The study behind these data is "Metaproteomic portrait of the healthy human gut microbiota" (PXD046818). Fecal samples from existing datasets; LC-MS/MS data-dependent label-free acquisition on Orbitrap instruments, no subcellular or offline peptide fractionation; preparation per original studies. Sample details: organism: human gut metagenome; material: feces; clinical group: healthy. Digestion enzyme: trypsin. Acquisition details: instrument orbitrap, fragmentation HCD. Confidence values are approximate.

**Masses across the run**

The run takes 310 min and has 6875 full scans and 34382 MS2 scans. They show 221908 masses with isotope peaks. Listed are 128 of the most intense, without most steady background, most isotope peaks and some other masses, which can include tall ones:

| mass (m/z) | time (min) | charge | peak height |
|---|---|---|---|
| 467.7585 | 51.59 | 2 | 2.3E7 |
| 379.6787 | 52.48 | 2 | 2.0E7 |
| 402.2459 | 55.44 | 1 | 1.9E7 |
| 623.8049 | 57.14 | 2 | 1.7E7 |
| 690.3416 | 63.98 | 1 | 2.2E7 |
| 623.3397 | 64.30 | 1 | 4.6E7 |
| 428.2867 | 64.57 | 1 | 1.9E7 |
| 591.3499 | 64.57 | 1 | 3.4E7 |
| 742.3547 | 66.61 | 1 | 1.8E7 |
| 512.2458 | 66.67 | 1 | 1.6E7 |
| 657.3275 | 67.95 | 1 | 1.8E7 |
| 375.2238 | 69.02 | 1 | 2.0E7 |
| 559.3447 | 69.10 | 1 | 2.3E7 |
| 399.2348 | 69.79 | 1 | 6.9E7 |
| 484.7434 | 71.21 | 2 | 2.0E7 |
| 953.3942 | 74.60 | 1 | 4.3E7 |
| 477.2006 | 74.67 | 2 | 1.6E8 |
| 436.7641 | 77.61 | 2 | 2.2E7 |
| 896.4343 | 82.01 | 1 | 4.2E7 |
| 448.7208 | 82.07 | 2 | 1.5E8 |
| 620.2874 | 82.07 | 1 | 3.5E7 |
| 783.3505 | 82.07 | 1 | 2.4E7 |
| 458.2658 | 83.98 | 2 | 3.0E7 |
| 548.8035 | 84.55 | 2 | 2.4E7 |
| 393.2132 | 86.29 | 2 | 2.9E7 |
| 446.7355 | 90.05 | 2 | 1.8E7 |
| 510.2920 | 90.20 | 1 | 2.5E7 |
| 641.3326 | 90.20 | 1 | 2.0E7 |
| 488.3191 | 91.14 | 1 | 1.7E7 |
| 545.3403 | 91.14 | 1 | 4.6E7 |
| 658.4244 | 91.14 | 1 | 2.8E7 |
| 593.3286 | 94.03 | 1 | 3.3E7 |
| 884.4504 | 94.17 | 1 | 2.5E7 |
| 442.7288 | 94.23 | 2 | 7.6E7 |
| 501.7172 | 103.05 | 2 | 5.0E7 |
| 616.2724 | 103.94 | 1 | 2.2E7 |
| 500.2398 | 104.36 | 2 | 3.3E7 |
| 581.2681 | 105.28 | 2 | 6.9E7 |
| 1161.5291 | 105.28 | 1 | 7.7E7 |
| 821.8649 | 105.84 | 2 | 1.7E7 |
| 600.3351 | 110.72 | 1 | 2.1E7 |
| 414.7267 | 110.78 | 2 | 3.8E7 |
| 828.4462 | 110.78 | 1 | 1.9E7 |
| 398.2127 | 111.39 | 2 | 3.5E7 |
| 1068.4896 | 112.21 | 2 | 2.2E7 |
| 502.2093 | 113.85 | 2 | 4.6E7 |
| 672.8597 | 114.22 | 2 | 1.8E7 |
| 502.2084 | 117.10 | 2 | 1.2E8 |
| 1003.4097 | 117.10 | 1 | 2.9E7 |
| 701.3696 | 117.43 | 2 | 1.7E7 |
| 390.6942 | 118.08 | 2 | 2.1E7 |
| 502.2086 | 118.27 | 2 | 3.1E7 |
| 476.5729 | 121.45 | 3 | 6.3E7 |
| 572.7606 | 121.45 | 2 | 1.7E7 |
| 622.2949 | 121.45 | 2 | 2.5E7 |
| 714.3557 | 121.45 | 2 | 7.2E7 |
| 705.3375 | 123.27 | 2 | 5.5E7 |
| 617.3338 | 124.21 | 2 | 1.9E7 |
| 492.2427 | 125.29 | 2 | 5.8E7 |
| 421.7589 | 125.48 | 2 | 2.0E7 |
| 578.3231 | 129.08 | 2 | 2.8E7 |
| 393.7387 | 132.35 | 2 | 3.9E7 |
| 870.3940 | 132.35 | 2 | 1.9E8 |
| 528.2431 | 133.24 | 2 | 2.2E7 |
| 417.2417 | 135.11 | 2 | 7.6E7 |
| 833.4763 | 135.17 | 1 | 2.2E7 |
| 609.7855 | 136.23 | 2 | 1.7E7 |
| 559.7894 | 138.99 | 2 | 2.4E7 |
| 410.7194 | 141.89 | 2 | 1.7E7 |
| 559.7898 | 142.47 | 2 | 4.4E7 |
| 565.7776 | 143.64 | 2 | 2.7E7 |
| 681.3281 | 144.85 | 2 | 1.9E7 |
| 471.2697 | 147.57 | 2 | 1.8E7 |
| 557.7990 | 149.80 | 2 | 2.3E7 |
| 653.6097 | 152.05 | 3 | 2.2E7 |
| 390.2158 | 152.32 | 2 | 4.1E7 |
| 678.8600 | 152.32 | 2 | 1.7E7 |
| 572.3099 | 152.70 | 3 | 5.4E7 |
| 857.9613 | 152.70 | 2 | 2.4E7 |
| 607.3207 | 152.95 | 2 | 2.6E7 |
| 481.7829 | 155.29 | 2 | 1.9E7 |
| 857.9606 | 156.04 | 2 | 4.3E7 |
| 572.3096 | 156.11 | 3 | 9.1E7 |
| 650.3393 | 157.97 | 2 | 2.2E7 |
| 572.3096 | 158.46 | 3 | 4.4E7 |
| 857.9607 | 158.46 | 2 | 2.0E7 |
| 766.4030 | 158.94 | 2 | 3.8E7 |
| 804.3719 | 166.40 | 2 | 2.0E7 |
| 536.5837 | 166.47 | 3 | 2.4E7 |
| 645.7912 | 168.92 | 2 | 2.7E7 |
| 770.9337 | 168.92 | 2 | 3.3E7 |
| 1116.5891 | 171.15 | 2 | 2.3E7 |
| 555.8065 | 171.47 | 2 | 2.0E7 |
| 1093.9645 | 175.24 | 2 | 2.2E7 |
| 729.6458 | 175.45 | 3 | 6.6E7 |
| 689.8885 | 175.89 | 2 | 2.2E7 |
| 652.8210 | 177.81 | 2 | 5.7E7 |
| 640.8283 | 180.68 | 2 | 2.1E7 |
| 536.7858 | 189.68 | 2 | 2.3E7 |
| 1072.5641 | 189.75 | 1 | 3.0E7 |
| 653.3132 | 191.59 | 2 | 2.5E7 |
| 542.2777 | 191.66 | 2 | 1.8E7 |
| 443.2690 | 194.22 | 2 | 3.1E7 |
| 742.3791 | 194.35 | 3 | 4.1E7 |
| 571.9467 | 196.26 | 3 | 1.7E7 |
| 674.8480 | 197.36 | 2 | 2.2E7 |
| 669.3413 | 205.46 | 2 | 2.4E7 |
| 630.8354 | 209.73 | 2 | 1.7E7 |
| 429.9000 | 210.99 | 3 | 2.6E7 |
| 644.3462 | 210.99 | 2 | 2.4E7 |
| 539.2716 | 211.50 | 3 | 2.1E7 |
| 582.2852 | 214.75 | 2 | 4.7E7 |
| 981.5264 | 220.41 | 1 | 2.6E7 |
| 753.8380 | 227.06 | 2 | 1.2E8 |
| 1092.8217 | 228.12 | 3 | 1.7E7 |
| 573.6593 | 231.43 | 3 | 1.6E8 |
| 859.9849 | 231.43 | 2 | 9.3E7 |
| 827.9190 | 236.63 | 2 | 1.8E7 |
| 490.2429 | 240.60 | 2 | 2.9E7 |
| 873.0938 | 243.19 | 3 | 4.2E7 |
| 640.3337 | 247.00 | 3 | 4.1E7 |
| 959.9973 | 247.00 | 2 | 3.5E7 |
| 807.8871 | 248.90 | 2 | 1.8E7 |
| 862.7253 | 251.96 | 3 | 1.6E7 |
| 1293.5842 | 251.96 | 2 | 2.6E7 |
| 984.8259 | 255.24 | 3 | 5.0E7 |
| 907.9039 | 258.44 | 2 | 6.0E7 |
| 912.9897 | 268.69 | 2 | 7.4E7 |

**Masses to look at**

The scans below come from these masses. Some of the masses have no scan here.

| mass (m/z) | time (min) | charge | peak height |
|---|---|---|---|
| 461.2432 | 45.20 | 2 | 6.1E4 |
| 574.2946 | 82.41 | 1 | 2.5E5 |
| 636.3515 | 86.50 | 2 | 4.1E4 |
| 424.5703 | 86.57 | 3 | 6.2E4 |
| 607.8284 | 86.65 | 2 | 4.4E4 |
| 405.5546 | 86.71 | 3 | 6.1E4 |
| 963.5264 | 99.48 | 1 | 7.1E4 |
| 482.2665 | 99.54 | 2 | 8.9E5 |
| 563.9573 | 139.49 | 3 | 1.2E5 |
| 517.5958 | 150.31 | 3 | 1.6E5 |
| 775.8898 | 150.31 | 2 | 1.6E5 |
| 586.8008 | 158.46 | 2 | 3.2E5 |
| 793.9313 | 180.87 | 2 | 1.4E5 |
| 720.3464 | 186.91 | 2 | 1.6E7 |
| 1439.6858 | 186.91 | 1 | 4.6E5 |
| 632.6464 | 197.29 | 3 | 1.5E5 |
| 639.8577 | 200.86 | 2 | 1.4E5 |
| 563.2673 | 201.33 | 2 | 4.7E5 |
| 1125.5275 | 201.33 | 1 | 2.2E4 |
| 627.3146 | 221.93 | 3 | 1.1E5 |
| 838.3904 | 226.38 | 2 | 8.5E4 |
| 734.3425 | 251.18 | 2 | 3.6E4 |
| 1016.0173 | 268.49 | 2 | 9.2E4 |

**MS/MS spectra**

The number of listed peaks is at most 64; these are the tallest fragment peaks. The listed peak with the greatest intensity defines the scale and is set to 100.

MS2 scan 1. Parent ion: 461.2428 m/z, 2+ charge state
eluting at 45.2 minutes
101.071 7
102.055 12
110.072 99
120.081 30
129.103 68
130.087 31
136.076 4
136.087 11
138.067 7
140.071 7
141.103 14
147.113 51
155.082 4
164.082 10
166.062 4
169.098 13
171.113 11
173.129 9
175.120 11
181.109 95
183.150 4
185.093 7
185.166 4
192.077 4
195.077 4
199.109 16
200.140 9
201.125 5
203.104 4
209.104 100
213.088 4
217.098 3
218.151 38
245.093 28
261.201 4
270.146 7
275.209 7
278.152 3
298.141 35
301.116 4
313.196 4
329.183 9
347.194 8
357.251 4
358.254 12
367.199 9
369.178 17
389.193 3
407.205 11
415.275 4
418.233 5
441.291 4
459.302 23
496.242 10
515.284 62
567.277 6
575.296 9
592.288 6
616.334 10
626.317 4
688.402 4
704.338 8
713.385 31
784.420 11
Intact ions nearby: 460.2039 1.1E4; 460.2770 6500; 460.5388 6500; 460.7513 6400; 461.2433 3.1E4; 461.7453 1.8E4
Fragment ions: E immonium = 102.055, H immonium = 110.072, y1-H2O = 129.103, y1-NH3 = 130.087, int(AP-CO) = 141.103, y1 = 147.113, int(AP) = 169.098, int(PT-CO) = 171.113, a2 = 181.109, int(PT) = 199.109, y2-H2O = 200.140, y2-NH3 = 201.125, b2 = 209.104, y2 = 218.151, int(APT) = 270.146, int(PAE) = 298.141, y3-H2O = 329.183, y3 = 347.194, int(APTP) = 367.199, int(PAEA) = 369.178, b4-H2O = 389.193, b4 = 407.205, y4 = 418.233, int(PTPAE) = 496.242, y5 = 515.284, int(PTPAEA) = 567.277, b6 = 575.296, y6 = 616.334, b7 = 704.338, y7 = 713.385, y8 = 784.420
Best candidate: HAPTPAEAK, secure, 99%

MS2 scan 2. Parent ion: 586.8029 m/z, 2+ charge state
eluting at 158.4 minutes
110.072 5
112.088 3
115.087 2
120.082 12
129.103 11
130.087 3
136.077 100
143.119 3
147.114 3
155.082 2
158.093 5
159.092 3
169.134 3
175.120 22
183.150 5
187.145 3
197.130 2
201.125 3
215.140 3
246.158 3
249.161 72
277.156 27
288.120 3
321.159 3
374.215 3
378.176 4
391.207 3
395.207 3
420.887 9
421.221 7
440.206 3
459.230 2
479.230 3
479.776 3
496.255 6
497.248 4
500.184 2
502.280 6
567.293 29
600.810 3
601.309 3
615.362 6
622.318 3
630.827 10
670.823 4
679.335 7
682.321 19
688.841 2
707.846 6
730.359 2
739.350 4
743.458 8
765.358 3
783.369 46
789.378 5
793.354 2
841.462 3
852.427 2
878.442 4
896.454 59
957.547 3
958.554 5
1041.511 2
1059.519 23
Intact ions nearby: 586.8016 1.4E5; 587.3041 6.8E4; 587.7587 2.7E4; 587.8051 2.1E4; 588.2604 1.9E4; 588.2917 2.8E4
Fragment ions: R-NH3 immonium = 112.088, Y immonium = 136.077, y1-NH3 = 158.093, y1 = 175.120, int(LT-CO) = 187.145, int(LT-H2O) = 197.130, int(LT) = 215.140, a2 = 249.161, b2 = 277.156, int(TDA) = 288.120, y2-NH3 = 321.159, y3-NH3 = 378.176, y3 = 395.207, y4-NH3 = 479.230, y4 = 496.255, y5 = 567.293, y6 = 682.321, y7-H2O = 765.358, y7 = 783.369, y8-H2O = 878.442, y8 = 896.454, y9-H2O = 1041.511, y9 = 1059.519
Best candidate: IYLTDATGYR, secure, 99%

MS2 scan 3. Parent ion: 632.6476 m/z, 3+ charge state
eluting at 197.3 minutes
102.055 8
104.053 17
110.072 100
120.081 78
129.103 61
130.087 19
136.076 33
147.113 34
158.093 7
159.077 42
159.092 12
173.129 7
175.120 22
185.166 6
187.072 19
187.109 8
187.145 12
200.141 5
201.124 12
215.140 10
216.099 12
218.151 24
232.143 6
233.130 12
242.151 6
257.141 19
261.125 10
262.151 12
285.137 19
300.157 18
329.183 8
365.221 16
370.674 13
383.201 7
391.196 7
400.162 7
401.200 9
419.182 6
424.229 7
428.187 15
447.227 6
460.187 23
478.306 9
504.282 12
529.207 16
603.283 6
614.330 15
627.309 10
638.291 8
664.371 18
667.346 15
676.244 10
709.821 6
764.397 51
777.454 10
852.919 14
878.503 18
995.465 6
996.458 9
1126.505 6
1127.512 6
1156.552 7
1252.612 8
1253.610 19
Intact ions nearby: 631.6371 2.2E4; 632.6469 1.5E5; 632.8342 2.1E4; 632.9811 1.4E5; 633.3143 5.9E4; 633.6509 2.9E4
Fragment ions: E immonium = 102.055, M immonium = 104.053, H immonium = 110.072, F immonium = 120.081, y1-H2O = 129.103, y1-NH3 = 130.087, y1 = 147.113, int(AD-CO) = 159.077, int(AD) = 187.072, int(TI-CO) = 187.145, y2-H2O = 200.141, y2-NH3 = 201.124, int(TI) = 215.140, y2 = 218.151, a2 = 257.141, b2 = 285.137, int(IAD) = 300.157, y3 = 365.221, b3 = 400.162, int(ADLF) = 447.227, b7++ = 460.187, y4 = 478.306, b4 = 529.207, y6 = 664.371, b5 = 676.244, b12++ = 709.821, y7 = 777.454, y8 = 878.503
Best candidate: HFDEM(ox)KDVTIADLFAK, secure, 99%

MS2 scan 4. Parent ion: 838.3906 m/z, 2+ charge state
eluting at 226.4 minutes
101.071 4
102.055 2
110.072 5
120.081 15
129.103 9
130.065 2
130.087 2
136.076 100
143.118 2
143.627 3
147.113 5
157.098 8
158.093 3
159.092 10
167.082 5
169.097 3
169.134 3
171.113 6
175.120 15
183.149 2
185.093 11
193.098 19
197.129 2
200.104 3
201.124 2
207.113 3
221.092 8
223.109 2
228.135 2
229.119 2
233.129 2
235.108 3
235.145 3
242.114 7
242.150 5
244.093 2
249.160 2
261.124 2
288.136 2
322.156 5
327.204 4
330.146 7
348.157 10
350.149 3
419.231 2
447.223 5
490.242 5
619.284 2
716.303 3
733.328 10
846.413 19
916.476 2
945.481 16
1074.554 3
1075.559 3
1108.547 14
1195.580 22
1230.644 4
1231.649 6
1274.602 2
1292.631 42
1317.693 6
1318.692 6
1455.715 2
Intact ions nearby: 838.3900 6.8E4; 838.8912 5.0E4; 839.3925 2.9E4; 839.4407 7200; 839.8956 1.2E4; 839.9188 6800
Fragment ions: E immonium = 102.055, Y immonium = 136.076, int(PS-CO) = 157.098, y1-NH3 = 158.093, W immonium = 159.092, int(PS-H2O) = 167.082, y1 = 175.120, int(PS) = 185.093, a2 = 193.098, b2 = 221.092, int(LN) = 228.135, int(YP-CO) = 233.129, int(NE) = 244.093, int(YP) = 261.124, int(VLN) = 327.204, int(YPS-H2O) = 330.146, int(YPS) = 348.157, int(PSYV) = 447.223, y3 = 490.242, y4 = 619.284, y5-NH3 = 716.303, y5 = 733.328, y6 = 846.413, y7 = 945.481, y8 = 1108.547, y9 = 1195.580, y10 = 1292.631
Best candidate: GYYPSYVLNEWER, secure, 99%

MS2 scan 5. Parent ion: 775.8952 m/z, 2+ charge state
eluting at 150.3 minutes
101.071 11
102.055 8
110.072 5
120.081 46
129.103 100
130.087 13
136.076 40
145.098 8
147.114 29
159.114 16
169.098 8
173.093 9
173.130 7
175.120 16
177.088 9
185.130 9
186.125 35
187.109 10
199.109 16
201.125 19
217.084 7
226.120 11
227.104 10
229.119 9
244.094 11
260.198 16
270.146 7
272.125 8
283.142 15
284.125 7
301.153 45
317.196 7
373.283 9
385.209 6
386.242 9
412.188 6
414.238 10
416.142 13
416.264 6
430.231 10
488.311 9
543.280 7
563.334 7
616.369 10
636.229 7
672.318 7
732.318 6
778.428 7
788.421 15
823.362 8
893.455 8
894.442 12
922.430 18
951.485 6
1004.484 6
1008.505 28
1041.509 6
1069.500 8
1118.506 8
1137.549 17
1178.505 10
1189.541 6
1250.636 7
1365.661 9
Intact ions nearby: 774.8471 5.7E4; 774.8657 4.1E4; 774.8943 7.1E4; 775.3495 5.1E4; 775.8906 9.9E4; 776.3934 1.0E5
Fragment ions: Q immonium = 101.071, E immonium = 102.055, y1-H2O = 129.103, y1-NH3 = 130.087, Y immonium = 136.076, y1 = 147.114, b2-NH3 = 169.098, b2 = 186.125, y2 = 260.198, b3-H2O = 283.142, b3-NH3 = 284.125, b3 = 301.153, y3 = 373.283, a4 = 386.242, b4 = 414.238, int(GDQD) = 416.142, y4 = 488.311, b5 = 543.280, y5 = 616.369, y7 = 788.421, y8 = 951.485, y9 = 1008.505, y10 = 1137.549, b11 = 1178.505, y11 = 1250.636, y12 = 1365.661
Best candidate: GKDLEGYGDQDLLK, probable, 90%

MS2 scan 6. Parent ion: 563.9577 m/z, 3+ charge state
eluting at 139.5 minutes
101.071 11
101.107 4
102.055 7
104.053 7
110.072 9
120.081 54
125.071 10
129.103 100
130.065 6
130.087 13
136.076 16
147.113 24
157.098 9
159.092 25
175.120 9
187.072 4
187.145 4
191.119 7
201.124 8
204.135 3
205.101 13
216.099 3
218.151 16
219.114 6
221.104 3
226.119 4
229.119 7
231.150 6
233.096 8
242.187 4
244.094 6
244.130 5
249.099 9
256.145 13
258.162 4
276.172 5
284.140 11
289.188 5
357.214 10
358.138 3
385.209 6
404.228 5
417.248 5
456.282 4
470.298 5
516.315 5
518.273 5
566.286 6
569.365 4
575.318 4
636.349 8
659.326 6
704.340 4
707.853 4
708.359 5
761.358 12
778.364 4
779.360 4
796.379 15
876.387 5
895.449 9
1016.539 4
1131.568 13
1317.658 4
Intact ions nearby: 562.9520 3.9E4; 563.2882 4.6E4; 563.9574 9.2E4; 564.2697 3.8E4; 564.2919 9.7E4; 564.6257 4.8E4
Fragment ions: Q immonium = 101.071, a1 = 101.107, E immonium = 102.055, F immonium = 120.081, y1-H2O = 129.103, y1-NH3 = 130.087, y1 = 147.113, W immonium = 159.092, y2-NH3 = 201.124, y2 = 218.151, b2-H2O = 258.162, b2 = 276.172, y3 = 289.188, y4 = 417.248, y5 = 516.315, y11++ = 566.286, y12++ = 659.326, y13++ = 707.853, y13++ M+1 = 708.359, y10 = 1016.539, y11 = 1131.568, y12 = 1317.658
Best candidate: KFPWN(deam)GEADKVQAAK, secure, 98%

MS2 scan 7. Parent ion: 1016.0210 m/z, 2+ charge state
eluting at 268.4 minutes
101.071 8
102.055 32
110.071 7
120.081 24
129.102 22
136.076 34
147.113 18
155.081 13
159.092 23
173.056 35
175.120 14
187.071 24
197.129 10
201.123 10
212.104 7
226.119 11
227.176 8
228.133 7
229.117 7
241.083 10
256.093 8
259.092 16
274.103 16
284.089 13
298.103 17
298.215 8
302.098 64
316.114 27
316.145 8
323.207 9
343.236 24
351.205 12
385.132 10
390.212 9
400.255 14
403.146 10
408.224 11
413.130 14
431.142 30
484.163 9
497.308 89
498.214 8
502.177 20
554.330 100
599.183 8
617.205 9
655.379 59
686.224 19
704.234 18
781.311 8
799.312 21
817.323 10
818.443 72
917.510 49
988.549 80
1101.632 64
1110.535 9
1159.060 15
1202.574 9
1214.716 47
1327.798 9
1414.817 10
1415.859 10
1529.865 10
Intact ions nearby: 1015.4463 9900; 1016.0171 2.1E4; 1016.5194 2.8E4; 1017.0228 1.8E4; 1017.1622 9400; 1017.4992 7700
Fragment ions: E immonium = 102.055, y1-H2O = 129.102, Y immonium = 136.076, y1 = 147.113, int(GP) = 155.081, b2 = 173.056, int(GE) = 187.071, int(PV) = 197.129, int(SL) = 201.123, int(GPG) = 212.104, int(LL) = 227.176, int(EE-H2O) = 241.083, int(EE) = 259.092, a3 = 274.103, b3-H2O = 284.089, int(GEE-H2O) = 298.103, int(LLA) = 298.215, b3 = 302.098, int(GEE) = 316.114, y3 = 343.236, int(PGPV) = 351.205, y4 = 400.255, a4 = 403.146, b4-H2O = 413.130, b4 = 431.142, b5-H2O = 484.163, y5 = 497.308, b5 = 502.177, y6 = 554.330, b6 = 617.205, y7 = 655.379, b7-H2O = 686.224, b7 = 704.234, b8-H2O = 799.312, b8 = 817.323, y8 = 818.443, y9 = 917.510, y10 = 988.549, y11 = 1101.632, y12 = 1214.716, y13 = 1327.798, y15 = 1529.865
Best candidate: DGEEADSLLLAVYTGPGPVK, secure, 99%

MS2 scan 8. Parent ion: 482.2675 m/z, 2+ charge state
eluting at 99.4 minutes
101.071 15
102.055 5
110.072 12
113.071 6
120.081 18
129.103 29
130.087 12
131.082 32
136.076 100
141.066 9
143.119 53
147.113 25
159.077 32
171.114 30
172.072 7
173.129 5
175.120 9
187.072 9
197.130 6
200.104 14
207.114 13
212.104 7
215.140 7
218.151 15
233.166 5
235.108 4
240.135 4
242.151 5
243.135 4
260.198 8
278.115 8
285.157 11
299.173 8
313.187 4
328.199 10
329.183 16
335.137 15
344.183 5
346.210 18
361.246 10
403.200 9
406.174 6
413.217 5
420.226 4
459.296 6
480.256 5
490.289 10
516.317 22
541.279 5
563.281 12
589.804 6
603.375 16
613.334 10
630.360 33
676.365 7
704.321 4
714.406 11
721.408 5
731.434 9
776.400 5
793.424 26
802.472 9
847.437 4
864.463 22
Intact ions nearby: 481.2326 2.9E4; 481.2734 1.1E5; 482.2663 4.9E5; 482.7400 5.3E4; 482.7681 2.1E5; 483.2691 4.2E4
Fragment ions: Q immonium = 101.071, y1-H2O = 129.103, y1-NH3 = 130.087, Y immonium = 136.076, a2 = 143.119, y1 = 147.113, b2 = 171.114, int(NG) = 172.072, int(QA) = 200.104, int(AY-CO) = 207.114, y2 = 218.151, int(AY) = 235.108, int(LQ) = 242.151, int(YN) = 278.115, int(NGL) = 285.157, int(GLQ) = 299.173, int(LQA) = 313.187, y3-H2O = 328.199, y3-NH3 = 329.183, int(YNG) = 335.137, y3 = 346.210, int(AYNG) = 406.174, int(NGLQ) = 413.217, y4 = 459.296, y5 = 516.317, y6-NH3 = 613.334, y6 = 630.360, y7-NH3 = 776.400, y7 = 793.424, y8-NH3 = 847.437, y8 = 864.463
Best candidate: VAYNGLQAK, secure, 99%
Likely also present: ASAQLETIK/2 at m/z 480.77, with b2 = 159.077, y2 = 260.198, y3 = 361.246, y4 = 490.289, y5 = 603.375, y6 = 731.434, y7 = 802.472

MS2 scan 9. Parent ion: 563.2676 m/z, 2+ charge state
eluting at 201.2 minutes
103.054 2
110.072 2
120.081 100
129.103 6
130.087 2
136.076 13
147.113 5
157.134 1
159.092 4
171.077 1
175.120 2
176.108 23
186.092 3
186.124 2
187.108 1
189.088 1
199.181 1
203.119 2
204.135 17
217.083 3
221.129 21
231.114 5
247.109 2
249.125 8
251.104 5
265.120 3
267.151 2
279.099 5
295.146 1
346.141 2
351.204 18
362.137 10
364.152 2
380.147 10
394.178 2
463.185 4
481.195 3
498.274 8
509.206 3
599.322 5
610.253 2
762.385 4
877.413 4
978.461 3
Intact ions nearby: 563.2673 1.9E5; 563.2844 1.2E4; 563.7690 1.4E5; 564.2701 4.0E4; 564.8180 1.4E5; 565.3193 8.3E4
Fragment ions: F immonium = 120.081, y1-H2O = 129.103, y1-NH3 = 130.087, Y immonium = 136.076, y1 = 147.113, y2-H2O = 186.124, y2-NH3 = 187.108, int(TD-CO) = 189.088, y2 = 204.135, int(TD) = 217.083, a2 = 221.129, b2-H2O = 231.114, int(YT-H2O) = 247.109, b2 = 249.125, int(DY-CO) = 251.104, int(YT) = 265.120, int(FF-CO) = 267.151, int(DY) = 279.099, int(FF) = 295.146, b3-H2O = 346.141, y3 = 351.204, int(TDY-H2O) = 362.137, b3 = 364.152, int(TDY) = 380.147, int(TDYT) = 481.195, y4 = 498.274, b4-H2O = 509.206, y5 = 599.322, b5-H2O = 610.253, y6 = 762.385, y7 = 877.413, y8 = 978.461
Best candidate: FTDYTFFGK, secure, 99%

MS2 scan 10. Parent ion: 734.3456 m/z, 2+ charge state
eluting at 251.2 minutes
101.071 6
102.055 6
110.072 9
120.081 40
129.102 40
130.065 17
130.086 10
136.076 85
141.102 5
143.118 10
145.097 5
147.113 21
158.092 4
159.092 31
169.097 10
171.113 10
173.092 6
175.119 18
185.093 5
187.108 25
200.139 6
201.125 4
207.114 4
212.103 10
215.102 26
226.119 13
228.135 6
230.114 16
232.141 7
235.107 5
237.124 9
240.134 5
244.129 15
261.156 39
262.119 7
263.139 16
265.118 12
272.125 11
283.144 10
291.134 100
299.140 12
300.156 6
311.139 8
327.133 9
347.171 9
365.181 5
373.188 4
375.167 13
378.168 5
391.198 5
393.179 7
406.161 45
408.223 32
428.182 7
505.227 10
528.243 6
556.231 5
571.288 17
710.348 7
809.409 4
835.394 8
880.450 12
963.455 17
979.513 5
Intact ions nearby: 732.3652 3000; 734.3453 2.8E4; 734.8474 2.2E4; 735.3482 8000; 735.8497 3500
Fragment ions: F immonium = 120.081, y1-H2O = 129.102, y1-NH3 = 130.086, Y immonium = 136.076, int(AT-CO) = 145.097, y1 = 147.113, int(AT) = 173.092, int(VD-CO) = 187.108, int(GAT-H2O) = 212.103, int(VD) = 215.102, int(VGA) = 228.135, int(GAT) = 230.114, int(TY-CO) = 237.124, y2-NH3 = 244.129, y2 = 261.156, int(FN) = 262.119, a2 = 263.139, int(TY) = 265.118, int(DVG) = 272.125, int(YF-CO) = 283.144, b2 = 291.134, int(YY-CO) = 299.140, int(YF) = 311.139, int(YY) = 327.133, a3 = 378.168, y3-NH3 = 391.198, int(GATY) = 393.179, b3 = 406.161, y3 = 408.223, int(TYY) = 428.182, b4 = 505.227, y4 = 571.288, y6 = 835.394, y8 = 963.455
Best candidate: (fo)-YVDVGATYYFNK, probable, 85% or anything else, outside chance, 15%

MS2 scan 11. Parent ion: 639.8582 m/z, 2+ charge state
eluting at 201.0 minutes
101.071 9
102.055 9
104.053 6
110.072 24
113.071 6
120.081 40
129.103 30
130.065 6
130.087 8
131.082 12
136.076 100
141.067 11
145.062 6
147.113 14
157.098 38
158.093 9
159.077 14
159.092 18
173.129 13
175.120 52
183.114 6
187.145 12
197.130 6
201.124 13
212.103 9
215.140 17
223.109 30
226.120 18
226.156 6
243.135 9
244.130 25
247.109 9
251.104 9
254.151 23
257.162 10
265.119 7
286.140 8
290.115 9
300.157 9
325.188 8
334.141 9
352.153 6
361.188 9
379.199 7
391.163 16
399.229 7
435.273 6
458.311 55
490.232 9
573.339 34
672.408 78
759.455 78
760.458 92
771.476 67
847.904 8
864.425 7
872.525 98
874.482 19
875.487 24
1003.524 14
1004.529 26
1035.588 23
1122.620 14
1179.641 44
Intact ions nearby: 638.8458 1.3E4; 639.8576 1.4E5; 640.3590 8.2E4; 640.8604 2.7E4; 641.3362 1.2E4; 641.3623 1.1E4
Fragment ions: a2 = 129.103, Y immonium = 136.076, int(GS) = 145.062, b2 = 157.098, y1-NH3 = 158.093, int(TV-CO) = 173.129, y1 = 175.120, int(TV-H2O) = 183.114, int(TV) = 201.124, int(SY-CO) = 223.109, b3-H2O = 226.120, b3 = 244.130, int(YT-H2O) = 247.109, int(SY) = 251.104, y2-NH3 = 257.162, int(YT) = 265.119, int(VDA) = 286.140, int(DAL) = 300.157, int(SYT-H2O) = 334.141, int(SYT) = 352.153, int(VDAL) = 399.229, y4 = 458.311, b5-H2O = 490.232, y5 = 573.339, y6 = 672.408, y7 = 771.476, y8 = 872.525, y9 = 1035.588, y10 = 1122.620, y11 = 1179.641
Best candidate: VGSYTVVDALVR, secure, 99%

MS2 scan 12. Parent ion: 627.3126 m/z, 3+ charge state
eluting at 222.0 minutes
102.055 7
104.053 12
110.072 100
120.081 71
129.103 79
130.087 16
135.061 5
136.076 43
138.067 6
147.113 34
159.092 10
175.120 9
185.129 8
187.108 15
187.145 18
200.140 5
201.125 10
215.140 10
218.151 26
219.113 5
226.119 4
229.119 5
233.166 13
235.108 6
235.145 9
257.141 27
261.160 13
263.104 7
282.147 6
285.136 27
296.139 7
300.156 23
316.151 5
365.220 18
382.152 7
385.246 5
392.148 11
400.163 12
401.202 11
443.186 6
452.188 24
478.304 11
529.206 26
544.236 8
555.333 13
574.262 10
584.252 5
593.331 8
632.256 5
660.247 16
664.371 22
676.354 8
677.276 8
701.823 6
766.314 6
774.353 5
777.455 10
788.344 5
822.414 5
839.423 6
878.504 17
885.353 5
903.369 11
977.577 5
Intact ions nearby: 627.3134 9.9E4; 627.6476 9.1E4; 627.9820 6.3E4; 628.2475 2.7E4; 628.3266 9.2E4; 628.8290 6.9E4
Compared with scan 3, the neutral mass is about 16.01 Da lighter. The peaks in common include scan 3's b4, y1, y2, y3, y4, y6, y7 and y8. Shifted by that mass, divided by the ion's charge: scan 3's b5 to 660.247, b7++ to 452.188, b12++ to 701.823.
Fragment ions: E immonium = 102.055, M immonium = 104.053, H immonium = 110.072, F immonium = 120.081, y1-H2O = 129.103, y1-NH3 = 130.087, y1 = 147.113, int(IA) = 185.129, int(TI-CO) = 187.145, y2-H2O = 200.140, y2-NH3 = 201.125, int(TI) = 215.140, y2 = 218.151, int(FA) = 219.113, int(DL) = 229.119, int(LF-CO) = 233.166, int(FD-CO) = 235.108, a2 = 257.141, int(LF) = 261.160, int(FD) = 263.104, b2 = 285.136, int(IAD) = 300.156, int(DVT) = 316.151, y3 = 365.220, b3-H2O = 382.152, int(VTIA) = 385.246, int(FDE) = 392.148, b3 = 400.163, int(TIAD) = 401.202, b7-H2O++ = 443.186, b7++ = 452.188, y4 = 478.304, b4 = 529.206, y5 = 593.331, a5 = 632.256, b5 = 660.247, y6 = 664.371, b12++ = 701.823, y7 = 777.455, b6 = 788.344, y8 = 878.504, b7-H2O = 885.353, b7 = 903.369, y9 = 977.577
Best candidate: HFDEMKDVTIADLFAK, secure, 99%

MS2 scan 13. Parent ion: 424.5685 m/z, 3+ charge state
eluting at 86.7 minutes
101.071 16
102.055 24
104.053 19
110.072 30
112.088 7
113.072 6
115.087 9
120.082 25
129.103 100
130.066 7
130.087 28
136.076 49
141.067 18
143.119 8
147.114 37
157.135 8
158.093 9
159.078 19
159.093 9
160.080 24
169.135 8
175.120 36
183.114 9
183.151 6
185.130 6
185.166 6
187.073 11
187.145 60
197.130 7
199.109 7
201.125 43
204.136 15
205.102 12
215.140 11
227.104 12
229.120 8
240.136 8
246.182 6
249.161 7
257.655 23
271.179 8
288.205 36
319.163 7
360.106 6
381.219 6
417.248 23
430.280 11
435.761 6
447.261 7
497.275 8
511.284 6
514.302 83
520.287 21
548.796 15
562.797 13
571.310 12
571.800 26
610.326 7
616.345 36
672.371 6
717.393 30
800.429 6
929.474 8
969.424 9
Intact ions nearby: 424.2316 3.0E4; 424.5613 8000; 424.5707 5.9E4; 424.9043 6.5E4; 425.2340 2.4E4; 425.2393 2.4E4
Fragment ions: Q immonium = 101.071, E immonium = 102.055, R-NH3 immonium = 112.088, y1-NH3 = 158.093, y1 = 175.120, a2 = 187.145, b2-H2O = 197.130, b2 = 215.140, y4++ = 257.655, y2-NH3 = 271.179, y2 = 288.205, y3 = 417.248, y4-NH3 = 497.275, y4 = 514.302, y9-H2O++ = 520.287, y6 = 672.371, y7 = 800.429, y8 = 929.474
Best candidate: TLKEQGTPEIR, secure, 99%

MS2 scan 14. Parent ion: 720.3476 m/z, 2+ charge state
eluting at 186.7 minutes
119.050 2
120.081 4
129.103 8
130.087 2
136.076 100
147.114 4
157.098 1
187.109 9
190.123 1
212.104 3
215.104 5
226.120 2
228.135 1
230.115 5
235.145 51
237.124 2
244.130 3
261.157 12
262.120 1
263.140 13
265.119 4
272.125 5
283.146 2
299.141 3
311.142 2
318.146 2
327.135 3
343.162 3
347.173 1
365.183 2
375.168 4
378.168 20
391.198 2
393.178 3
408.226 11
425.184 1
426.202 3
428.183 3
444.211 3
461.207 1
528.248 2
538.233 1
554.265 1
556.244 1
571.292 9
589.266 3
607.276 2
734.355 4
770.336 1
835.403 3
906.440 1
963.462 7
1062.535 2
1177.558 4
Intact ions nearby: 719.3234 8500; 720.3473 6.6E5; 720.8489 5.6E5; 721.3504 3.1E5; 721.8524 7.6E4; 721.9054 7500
Relative to scan 10, this peptide measures about 28.00 Da lighter. Shared peaks include scan 10's y1, y2, y3, y4, y6 and y8. Moved by the same mass: scan 10's b2 to 263.140, b3 to 378.168.
Fragment ions: F immonium = 120.081, y1-H2O = 129.103, y1-NH3 = 130.087, Y immonium = 136.076, y1 = 147.114, int(VG) = 157.098, int(VD-CO) = 187.109, int(GAT-H2O) = 212.104, int(VD) = 215.104, int(VGA) = 228.135, int(GAT) = 230.115, a2 = 235.145, int(TY-CO) = 237.124, y2-NH3 = 244.130, y2 = 261.157, int(FN) = 262.120, b2 = 263.140, int(TY) = 265.119, int(DVG) = 272.125, int(YF-CO) = 283.146, int(YY-CO) = 299.141, int(YF) = 311.142, int(YY) = 327.135, int(DVGA) = 343.162, b3 = 378.168, y3-NH3 = 391.198, int(GATY) = 393.178, y3 = 408.226, int(YFN) = 425.184, int(TYY) = 428.183, y4-NH3 = 554.265, y4 = 571.292, y5 = 734.355, y6 = 835.403, y7 = 906.440, y8 = 963.462, y9 = 1062.535, y10 = 1177.558
Best candidate: YVDVGATYYFNK, secure, 99%

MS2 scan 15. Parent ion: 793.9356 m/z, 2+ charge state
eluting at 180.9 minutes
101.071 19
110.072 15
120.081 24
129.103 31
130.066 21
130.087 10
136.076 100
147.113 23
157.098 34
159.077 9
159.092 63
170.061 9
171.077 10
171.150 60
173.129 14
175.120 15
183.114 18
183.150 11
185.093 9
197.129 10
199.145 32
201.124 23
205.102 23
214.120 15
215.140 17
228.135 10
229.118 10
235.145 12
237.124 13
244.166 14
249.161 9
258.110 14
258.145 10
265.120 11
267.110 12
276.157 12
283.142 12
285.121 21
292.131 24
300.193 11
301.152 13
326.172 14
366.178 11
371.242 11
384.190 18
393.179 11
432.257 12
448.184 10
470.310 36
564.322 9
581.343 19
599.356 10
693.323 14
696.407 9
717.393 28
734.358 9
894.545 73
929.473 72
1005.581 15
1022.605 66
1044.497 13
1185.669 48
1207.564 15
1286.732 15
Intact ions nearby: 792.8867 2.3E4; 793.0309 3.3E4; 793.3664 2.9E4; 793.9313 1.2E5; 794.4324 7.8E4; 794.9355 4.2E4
Fragment ions: Q immonium = 101.071, a2 = 129.103, Y immonium = 136.076, b2 = 157.098, y2-H2O = 197.129, int(VE-CO) = 201.124, b3 = 214.120, y2 = 215.140, int(QV) = 228.135, int(VE) = 229.118, int(TY-CO) = 237.124, int(TY) = 265.120, b4-H2O = 283.142, int(YQ) = 292.131, b4 = 301.152, int(PVE) = 326.172, y3 = 371.242, b5-H2O = 384.190, int(TYQ) = 393.179, y4 = 470.310, y5-H2O = 581.343, y5 = 599.356, b7 = 693.323, y8 = 894.545, y9-NH3 = 1005.581, y9 = 1022.605, y10 = 1185.669
Best candidate: VGGSTYQVPVEVRPV, secure, 99%

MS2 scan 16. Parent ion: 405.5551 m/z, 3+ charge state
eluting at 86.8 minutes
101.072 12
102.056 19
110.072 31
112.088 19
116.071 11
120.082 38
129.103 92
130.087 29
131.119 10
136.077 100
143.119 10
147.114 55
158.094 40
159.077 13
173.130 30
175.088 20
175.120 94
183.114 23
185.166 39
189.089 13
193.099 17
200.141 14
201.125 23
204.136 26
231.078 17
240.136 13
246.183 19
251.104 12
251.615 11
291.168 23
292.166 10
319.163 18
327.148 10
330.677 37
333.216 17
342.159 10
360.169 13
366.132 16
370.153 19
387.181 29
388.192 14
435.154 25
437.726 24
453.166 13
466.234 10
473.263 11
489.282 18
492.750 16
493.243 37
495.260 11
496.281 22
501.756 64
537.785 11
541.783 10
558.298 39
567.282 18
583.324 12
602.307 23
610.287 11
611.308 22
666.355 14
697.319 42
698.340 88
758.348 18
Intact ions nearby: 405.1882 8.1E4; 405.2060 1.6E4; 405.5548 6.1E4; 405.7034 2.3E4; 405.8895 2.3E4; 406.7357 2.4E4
Fragment ions: Q immonium = 101.072, E immonium = 102.056, R-NH3 immonium = 112.088, y1-NH3 = 158.094, y1 = 175.120, a2 = 185.166, y5++ = 330.677, y6++ = 388.192, y7++ = 437.726, y8-H2O++ = 492.750, y8-NH3++ = 493.243, y8++ = 501.756, y9++ = 558.298, y6-NH3 = 758.348
Best candidate: VLQVDAERER, secure, 99%

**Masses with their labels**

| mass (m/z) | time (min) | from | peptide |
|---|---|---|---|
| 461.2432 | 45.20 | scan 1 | HAPTPAEAK |
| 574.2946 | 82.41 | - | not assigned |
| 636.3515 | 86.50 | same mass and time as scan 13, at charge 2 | TLKEQGTPEIR |
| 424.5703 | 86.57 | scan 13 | TLKEQGTPEIR |
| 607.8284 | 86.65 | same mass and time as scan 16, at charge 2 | VLQVDAERER |
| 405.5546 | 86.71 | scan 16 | VLQVDAERER |
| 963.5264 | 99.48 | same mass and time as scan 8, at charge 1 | VAYNGLQAK |
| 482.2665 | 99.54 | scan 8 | VAYNGLQAK |
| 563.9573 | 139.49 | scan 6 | KFPWN(deam)GEADKVQAAK |
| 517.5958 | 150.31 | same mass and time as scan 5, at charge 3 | GKDLEGYGDQDLLK |
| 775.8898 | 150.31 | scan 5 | GKDLEGYGDQDLLK |
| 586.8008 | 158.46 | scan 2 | IYLTDATGYR |
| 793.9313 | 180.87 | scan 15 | VGGSTYQVPVEVRPV |
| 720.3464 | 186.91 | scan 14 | YVDVGATYYFNK |
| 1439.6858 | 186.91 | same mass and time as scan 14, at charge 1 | YVDVGATYYFNK |
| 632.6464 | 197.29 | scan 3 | HFDEM(ox)KDVTIADLFAK |
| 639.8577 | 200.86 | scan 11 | VGSYTVVDALVR |
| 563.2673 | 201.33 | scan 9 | FTDYTFFGK |
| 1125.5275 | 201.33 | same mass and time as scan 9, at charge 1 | FTDYTFFGK |
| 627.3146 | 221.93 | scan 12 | HFDEMKDVTIADLFAK |
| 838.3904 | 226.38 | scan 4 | GYYPSYVLNEWER |
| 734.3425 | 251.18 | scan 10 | (fo)-YVDVGATYYFNK |
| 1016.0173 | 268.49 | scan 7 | DGEEADSLLLAVYTGPGPVK |